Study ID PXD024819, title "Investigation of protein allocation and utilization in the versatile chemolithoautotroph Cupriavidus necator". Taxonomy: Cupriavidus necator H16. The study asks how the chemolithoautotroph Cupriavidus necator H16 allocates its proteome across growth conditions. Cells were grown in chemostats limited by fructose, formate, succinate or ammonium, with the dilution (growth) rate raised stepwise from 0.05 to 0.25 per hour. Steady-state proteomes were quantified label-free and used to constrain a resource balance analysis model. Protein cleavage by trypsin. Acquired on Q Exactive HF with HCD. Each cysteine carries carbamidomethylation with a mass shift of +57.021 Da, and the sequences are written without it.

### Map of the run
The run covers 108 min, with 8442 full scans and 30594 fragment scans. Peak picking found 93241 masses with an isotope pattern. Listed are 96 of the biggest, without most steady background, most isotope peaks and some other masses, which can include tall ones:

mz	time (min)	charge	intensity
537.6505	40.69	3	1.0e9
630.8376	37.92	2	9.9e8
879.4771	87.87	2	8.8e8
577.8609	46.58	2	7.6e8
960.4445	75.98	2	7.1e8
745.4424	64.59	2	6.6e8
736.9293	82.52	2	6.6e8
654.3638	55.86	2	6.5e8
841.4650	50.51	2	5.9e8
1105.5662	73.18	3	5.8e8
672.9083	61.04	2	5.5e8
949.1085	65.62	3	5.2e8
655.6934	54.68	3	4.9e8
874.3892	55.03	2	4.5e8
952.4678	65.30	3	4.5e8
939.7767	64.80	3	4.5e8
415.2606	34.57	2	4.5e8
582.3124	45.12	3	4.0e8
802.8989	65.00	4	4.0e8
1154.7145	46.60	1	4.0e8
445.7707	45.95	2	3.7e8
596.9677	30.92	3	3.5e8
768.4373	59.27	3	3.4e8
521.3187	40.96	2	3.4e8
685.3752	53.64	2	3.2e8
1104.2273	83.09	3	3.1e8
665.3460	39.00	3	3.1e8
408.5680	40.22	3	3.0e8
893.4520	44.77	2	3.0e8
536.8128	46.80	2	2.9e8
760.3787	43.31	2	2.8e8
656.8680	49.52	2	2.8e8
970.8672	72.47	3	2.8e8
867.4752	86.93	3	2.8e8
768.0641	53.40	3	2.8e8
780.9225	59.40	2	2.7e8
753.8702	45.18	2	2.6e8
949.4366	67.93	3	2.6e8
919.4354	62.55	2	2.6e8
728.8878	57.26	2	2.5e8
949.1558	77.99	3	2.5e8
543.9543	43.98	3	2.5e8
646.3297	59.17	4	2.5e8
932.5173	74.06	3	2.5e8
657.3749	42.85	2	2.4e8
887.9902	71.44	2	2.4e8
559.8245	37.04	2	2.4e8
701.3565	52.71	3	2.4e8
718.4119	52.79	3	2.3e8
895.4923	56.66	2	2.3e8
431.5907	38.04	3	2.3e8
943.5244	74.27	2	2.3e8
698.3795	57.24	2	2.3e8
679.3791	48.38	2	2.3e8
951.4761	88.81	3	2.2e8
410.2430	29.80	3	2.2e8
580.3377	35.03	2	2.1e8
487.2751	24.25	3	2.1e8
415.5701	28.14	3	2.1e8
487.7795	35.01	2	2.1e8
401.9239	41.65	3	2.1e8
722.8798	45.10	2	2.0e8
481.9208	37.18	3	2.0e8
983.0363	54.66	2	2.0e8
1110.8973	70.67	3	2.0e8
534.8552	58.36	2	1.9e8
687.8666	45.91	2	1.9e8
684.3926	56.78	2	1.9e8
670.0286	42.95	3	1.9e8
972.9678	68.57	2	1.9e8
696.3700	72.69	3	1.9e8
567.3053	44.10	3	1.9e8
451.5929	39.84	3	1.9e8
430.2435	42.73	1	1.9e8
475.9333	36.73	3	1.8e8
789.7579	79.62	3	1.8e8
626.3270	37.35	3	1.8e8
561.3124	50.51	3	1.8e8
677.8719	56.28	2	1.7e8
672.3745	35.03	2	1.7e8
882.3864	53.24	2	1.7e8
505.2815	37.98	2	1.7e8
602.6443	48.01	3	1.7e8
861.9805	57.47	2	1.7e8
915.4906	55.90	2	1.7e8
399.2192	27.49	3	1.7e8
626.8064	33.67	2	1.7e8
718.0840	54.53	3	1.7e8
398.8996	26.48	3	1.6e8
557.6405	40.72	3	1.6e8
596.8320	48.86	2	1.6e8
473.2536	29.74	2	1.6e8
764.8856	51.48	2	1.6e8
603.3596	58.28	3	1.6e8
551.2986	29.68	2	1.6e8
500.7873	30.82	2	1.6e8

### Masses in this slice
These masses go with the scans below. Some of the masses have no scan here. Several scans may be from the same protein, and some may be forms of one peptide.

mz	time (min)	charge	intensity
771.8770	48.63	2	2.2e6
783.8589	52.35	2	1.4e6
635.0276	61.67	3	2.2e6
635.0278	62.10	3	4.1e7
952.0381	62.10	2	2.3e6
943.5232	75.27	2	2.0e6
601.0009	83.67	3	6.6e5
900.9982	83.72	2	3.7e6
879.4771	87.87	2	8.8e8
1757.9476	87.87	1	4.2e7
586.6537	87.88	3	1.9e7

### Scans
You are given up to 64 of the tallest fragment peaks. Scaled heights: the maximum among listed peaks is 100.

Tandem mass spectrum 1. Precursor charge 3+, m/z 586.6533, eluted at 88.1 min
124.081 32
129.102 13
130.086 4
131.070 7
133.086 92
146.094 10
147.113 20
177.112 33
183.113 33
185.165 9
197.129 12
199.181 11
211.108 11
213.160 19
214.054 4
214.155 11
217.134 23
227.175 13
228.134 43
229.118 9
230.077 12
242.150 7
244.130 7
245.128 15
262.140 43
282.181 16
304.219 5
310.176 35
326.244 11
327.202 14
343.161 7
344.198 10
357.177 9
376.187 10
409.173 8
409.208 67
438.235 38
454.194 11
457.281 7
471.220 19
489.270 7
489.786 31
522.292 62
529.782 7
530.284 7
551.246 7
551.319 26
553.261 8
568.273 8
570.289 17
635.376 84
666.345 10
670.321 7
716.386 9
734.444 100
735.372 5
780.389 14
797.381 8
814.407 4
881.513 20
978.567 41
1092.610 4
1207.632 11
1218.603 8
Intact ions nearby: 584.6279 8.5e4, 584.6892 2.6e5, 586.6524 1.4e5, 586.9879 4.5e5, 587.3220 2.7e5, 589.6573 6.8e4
What each peak is:
y1-18	129.10
y1-17	130.09
y1	147.11
a2	183.11
internal VL-28	185.17
internal LL-28	199.18
b2	211.11
internal VL	213.16
internal QL-28	214.16
internal PF-28	217.13
internal LL	227.18
internal VQ	228.13
internal LD	229.12
internal DN	230.08
internal QL	242.15
y2-18	244.13
internal PF	245.13
y2	262.14
a3	282.18
b3	310.18
internal VLL	326.24
internal VVQ	327.20
internal LDN	343.16
internal PFV	344.20
internal QLD	357.18
internal LFD	376.19
y3	409.21
b4	438.24
internal PFVL	457.28
internal QLDN	471.22
internal LLFD	489.27
y8(2+)	489.79
y4	522.29
b5	551.32
y5	635.38
b6	666.35
y12-17(2+)	716.39
y6	734.44
b7	780.39
y7	881.51
y8	978.57
y9	1092.61
y10	1207.63
Interpretation: (pyro)-QVVQLDNPFVLLFDK
Estimated confidence: 99%
Lower-ranked matches: nothing close
Source protein: Chaperonin GroEL (groEL, Q0KDR7)

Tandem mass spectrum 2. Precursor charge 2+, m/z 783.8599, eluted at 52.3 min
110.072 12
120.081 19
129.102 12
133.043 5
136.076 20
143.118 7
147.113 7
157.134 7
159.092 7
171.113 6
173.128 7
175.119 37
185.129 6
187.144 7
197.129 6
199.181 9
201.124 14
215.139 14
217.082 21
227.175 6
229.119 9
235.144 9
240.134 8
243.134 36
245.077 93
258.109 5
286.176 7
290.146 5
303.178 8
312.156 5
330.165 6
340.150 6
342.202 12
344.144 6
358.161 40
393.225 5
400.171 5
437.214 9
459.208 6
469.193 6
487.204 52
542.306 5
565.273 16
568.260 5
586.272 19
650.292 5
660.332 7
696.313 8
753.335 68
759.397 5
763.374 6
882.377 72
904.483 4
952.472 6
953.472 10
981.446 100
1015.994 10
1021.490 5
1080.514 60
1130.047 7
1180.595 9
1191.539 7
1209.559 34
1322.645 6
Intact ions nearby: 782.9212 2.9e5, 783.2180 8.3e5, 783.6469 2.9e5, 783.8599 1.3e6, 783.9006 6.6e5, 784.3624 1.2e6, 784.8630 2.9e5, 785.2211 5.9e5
What each peak is:
F immonium	120.08
y1	175.12
internal EV-28	201.12
internal EL-28	215.14
a2	217.08
internal EV	229.12
internal EL	243.13
b2	245.08
y2	290.15
a3	330.17
b3-18	340.15
internal LEV	342.20
b3	358.16
y3	437.21
a4	459.21
b4-18	469.19
b4	487.20
y4	565.27
b5-18	568.26
b5	586.27
y5	696.31
y6	753.34
y7	882.38
y8	981.45
y9	1080.51
y10-18	1191.54
y10	1209.56
y11	1322.65
Interpretation: DELEVVEGMQFDR
Estimated confidence: 99%
Lower-ranked matches: nothing close
Source protein: Chaperonin GroEL (groEL, Q0KDR7)

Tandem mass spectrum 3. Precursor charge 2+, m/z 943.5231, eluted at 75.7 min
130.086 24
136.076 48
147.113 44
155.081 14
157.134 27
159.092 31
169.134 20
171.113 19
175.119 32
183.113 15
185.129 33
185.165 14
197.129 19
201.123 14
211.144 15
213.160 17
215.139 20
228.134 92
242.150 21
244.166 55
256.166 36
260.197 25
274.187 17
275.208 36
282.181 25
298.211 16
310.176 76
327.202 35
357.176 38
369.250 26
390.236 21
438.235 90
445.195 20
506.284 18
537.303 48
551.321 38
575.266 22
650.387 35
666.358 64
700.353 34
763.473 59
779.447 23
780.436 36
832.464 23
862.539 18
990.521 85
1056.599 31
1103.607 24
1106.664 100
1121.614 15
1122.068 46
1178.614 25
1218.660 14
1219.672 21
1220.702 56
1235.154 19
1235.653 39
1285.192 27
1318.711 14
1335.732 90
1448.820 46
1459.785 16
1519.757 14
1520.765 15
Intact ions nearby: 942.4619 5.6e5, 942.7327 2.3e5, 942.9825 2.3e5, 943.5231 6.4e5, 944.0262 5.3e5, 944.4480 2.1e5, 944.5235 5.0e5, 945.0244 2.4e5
Relative to scan 1, this peptide measures about 128.09 Da heavier. Shared peaks include that scan's b3, b4, b5 and y1. Moved by the same mass: scan 1's y2 to 390.24 (y3 here), y3 to 537.30 (y4 here), y4 to 650.39 (y5 here), y5 to 763.47 (y6 here), y6 to 862.54 (y7 here).
What each peak is:
y1-17	130.09
y1	147.11
a2	183.11
internal VL-28	185.17
internal VL	213.16
internal VQ	228.13
internal QL	242.15
y2	275.21
a3	282.18
b3	310.18
internal VVQ	327.20
internal QLD	357.18
y3	390.24
b4	438.24
y4	537.30
b5	551.32
y5	650.39
y6	763.47
y7	862.54
y9	1106.66
b11-18	1218.66
b11-18 13C	1219.67
y10	1220.70
y11-17	1318.71
y11	1335.73
y12	1448.82
Interpretation: (pyro)-QVVQLDNPFVLLFDKK
Estimated confidence: 99%
Lower-ranked matches: nothing close
Source protein: Chaperonin GroEL (groEL, Q0KDR7)

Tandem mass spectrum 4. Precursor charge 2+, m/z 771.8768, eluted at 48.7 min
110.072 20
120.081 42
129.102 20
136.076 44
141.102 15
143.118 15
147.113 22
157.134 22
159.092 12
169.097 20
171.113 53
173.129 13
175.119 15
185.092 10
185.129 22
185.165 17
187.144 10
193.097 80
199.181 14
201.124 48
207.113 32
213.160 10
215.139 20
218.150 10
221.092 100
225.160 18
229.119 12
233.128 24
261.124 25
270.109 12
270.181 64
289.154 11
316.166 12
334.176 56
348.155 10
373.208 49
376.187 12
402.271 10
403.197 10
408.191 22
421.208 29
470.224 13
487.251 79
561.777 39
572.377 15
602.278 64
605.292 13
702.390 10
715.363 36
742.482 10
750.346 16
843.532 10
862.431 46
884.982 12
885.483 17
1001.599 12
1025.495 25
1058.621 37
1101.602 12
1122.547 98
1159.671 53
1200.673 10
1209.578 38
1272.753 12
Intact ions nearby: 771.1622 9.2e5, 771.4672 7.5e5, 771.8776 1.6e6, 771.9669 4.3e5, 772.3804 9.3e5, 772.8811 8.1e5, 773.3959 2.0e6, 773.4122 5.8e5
What each peak is:
F immonium	120.08
y1-18	129.10
Y immonium	136.08
y1	147.11
internal LS-28	173.13
internal SP	185.09
a2	193.10
internal LS	201.12
b2	221.09
internal IN(deam)	229.12
internal PY-28	233.13
internal PY	261.12
b3-18	316.17
b3	334.18
internal SPY	348.16
y3	373.21
internal FIN(deam)	376.19
b4-18	403.20
internal PYF	408.19
b4	421.21
y4-17	470.22
y4	487.25
y9(2+)	561.78
y5	602.28
y10(2+)	605.29
y6	715.36
internal PYFIN(deam)N	750.35
y7	862.43
y8	1025.50
y9	1122.55
y10	1209.58
Interpretation: GYLSPYFIN(deam)NPEK
Estimated confidence: 98%
Lower-ranked matches: nothing close
Source protein: Chaperonin GroEL (groEL, Q0KDR7)

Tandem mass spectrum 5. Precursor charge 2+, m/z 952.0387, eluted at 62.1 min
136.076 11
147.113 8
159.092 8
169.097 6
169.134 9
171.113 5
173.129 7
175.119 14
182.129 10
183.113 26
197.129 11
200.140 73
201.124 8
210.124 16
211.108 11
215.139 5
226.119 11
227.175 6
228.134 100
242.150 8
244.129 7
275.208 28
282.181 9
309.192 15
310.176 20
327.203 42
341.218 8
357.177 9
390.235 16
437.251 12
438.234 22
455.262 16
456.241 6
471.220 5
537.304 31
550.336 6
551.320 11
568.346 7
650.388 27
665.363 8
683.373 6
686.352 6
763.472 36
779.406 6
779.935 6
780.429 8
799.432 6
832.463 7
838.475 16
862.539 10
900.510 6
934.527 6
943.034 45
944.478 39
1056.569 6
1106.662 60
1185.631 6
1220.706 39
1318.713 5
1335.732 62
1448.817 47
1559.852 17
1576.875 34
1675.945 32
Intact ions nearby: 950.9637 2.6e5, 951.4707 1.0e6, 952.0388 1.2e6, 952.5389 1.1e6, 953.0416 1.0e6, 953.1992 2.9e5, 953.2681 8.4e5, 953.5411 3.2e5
Relative to scan 3, the neutral mass is about 17.03 Da heavier. Recurring here: scan 3's y4, y5, y6, y7, y9, y10, y11 and y12. Moved by the same mass: that scan's b3 to 327.20, b4 to 455.26, b5 to 568.35.
What each peak is:
y1	147.11
a2	200.14
b2-18	210.12
b2-17	211.11
internal LL	227.18
b2	228.13
internal QL	242.15
internal DK	244.13
y2	275.21
b3-18	309.19
b3-17	310.18
b3	327.20
internal VQL	341.22
internal QLD	357.18
y3	390.24
b4-18	437.25
b4-17	438.23
b4	455.26
internal QLDN	471.22
y4	537.30
b5-18	550.34
b5-17	551.32
b5	568.35
y5	650.39
b6-18	665.36
b6	683.37
y6	763.47
b7-18	779.41
y13-18(2+)	779.94
y13-17(2+)	780.43
y14(2+)	838.48
y7	862.54
parent-18(2+)	943.03
y9	1106.66
y10	1220.71
y11-17	1318.71
y11	1335.73
y12	1448.82
y13-17	1559.85
y13	1576.88
y14	1675.95
Interpretation: QVVQLDNPFVLLFDKK
Estimated confidence: 99%
Lower-ranked matches: nothing close
Source protein: Chaperonin GroEL (groEL, Q0KDR7)

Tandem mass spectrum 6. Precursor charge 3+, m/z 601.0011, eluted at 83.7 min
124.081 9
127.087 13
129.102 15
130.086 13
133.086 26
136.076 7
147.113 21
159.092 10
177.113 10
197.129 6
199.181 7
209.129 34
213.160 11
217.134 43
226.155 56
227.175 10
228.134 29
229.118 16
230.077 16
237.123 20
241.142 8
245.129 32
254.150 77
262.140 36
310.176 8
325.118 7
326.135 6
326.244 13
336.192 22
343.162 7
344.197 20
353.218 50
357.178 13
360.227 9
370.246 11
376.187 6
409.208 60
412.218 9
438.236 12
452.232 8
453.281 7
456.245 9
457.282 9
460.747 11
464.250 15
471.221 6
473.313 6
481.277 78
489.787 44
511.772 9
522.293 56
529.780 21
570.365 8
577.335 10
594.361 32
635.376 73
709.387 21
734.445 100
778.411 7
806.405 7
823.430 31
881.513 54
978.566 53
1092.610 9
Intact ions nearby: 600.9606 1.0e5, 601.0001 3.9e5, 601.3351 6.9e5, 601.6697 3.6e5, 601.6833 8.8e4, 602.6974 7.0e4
Compared with scan 1, this peptide measures about 43.04 Da heavier. The peaks in common include that scan's y3, y4, y5, y6, y7, y8, y8(2+) and y9. Moved by the same mass: scan 1's b2 to 254.15, b3 to 353.22, b4 to 481.28, b5 to 594.36, b6 to 709.39.
What each peak is:
a1	127.09
y1-18	129.10
y1-17	130.09
y1	147.11
internal LL-28	199.18
internal VL	213.16
internal PF-28	217.13
a2	226.16
internal LL	227.18
internal VQ	228.13
internal LD	229.12
internal DN	230.08
b2-17	237.12
internal PF	245.13
b2	254.15
y2	262.14
internal VLL	326.24
b3-17	336.19
internal LDN	343.16
internal PFV	344.20
b3	353.22
internal QLD	357.18
internal FVL	360.23
internal LFD	376.19
y3	409.21
a4	453.28
internal VQLD	456.25
internal PFVL	457.28
b4-17	464.25
internal QLDN	471.22
internal FVLL	473.31
b4	481.28
y8(2+)	489.79
y4	522.29
internal PFVLL	570.37
b5-17	577.34
b5	594.36
y5	635.38
b6	709.39
y6	734.45
b7-17	806.41
b7	823.43
y7	881.51
y8	978.57
y9	1092.61
Interpretation: (+26)-QVVQLDNPFVLLFDK
Estimated confidence: 75%
Lower-ranked matches: nothing close
Source protein: Chaperonin GroEL (groEL, Q0KDR7), if the peptide is right

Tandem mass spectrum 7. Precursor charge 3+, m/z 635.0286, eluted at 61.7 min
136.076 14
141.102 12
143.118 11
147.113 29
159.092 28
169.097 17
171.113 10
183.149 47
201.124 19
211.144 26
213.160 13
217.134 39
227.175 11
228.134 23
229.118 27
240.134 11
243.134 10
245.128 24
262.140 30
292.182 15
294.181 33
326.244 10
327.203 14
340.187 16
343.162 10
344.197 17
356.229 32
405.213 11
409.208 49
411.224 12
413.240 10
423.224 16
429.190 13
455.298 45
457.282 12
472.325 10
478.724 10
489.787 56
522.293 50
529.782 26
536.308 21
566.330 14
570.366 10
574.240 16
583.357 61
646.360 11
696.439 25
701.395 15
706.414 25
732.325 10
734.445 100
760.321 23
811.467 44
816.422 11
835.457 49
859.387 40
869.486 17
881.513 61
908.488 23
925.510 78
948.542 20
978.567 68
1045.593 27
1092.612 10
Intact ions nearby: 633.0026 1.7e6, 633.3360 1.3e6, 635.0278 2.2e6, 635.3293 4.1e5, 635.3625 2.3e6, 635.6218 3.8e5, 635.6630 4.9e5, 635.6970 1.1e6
Relative to scan 1, this peptide measures about 145.13 Da heavier. Shared peaks include that scan's y2, y3, y4, y6, y7, y8, y8(2+) and y9. Moved by the same mass: that scan's b2 to 356.23 (b3 here), b3 to 455.30 (b4 here), b4 to 583.36 (b5 here), b5 to 696.44 (b6 here), b6 to 811.47 (b7 here).
What each peak is:
y1	147.11
internal LD-28	201.12
internal VL	213.16
internal PF-28	217.13
internal LL	227.18
internal QV	228.13
internal LD	229.12
b2-17	240.13
internal PF	245.13
y2	262.14
b5(2+)	292.18
internal VLL	326.24
internal QVV	327.20
internal LDN	343.16
internal PFV	344.20
b3	356.23
y3	409.21
b4	455.30
internal PFVL	457.28
y8(2+)	489.79
y4	522.29
b5-17	566.33
internal PFVLL	570.37
b5	583.36
b6	696.44
y6	734.45
b7	811.47
y7	881.51
b8-17	908.49
b8	925.51
y8	978.57
y9	1092.61
Interpretation: KQVVQLDNPFVLLFDK
Estimated confidence: 99%
Lower-ranked matches: nothing close
Source protein: Chaperonin GroEL (groEL, Q0KDR7)

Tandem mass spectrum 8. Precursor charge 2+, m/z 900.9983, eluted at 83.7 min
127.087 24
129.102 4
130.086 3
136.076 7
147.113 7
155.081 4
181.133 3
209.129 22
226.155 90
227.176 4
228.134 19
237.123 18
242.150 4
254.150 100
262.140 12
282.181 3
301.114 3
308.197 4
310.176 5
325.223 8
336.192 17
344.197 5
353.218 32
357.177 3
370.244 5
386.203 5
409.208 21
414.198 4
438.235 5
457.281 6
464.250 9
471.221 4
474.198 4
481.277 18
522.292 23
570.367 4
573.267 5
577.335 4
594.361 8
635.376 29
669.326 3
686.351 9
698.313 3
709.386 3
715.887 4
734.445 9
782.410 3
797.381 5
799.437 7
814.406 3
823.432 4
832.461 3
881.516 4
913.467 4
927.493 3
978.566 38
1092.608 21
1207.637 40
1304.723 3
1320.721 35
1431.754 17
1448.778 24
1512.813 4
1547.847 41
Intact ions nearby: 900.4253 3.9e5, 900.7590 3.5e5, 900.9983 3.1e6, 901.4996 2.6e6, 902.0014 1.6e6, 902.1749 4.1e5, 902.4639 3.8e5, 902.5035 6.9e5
Relative to scan 1, this peptide measures about 43.04 Da heavier. Shared peaks include that scan's y3, y4, y5, y6, y7, y8, y9 and y10. Shifted by that mass: scan 1's b2 to 254.15, b3 to 353.22, b4 to 481.28, b5 to 594.36, b6 to 709.39.
What each peak is:
a1	127.09
y1-18	129.10
y1-17	130.09
y1	147.11
b1	155.08
a2	226.16
internal LL	227.18
internal VQ	228.13
b2-17	237.12
internal QL	242.15
b2	254.15
y2	262.14
a3	325.22
b3-17	336.19
internal PFV	344.20
b3	353.22
internal QLD	357.18
y3	409.21
internal PFVL	457.28
b4-17	464.25
internal QLDN	471.22
internal DNPF	474.20
b4	481.28
y4	522.29
internal PFVLL	570.37
b5-17	577.34
b5	594.36
y5	635.38
b6	709.39
y12-18(2+)	715.89
y6	734.45
b7	823.43
y7	881.52
y8	978.57
y9	1092.61
y10	1207.64
y11	1320.72
y12-17	1431.75
y12	1448.78
y13	1547.85
Interpretation: (+26)-QVVQLDNPFVLLFDK
Estimated confidence: 85%
Lower-ranked matches: nothing close
Source protein: Chaperonin GroEL (groEL, Q0KDR7)

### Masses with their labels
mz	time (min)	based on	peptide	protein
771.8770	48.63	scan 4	GYLSPYFIN(deam)NPEK	groEL
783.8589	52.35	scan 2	DELEVVEGMQFDR	groEL
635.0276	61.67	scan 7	KQVVQLDNPFVLLFDK	groEL
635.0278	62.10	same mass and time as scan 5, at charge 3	QVVQLDNPFVLLFDKK	groEL
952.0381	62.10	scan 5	QVVQLDNPFVLLFDKK	groEL
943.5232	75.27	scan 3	(pyro)-QVVQLDNPFVLLFDKK	groEL
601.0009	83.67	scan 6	(+26)-QVVQLDNPFVLLFDK (uncertain)	groEL, if the peptide is right
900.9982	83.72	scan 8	(+26)-QVVQLDNPFVLLFDK	groEL
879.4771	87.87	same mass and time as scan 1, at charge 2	(pyro)-QVVQLDNPFVLLFDK	groEL
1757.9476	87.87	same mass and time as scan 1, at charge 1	(pyro)-QVVQLDNPFVLLFDK	groEL
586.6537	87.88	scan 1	(pyro)-QVVQLDNPFVLLFDK	groEL

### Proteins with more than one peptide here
- Scans 1, 2, 3, 4, 5, 7 and 8: 5 peptides of Chaperonin GroEL (groEL, Q0KDR7). These scans cover residues 185-226 of its 547 residues. Scan 6 may belong here too.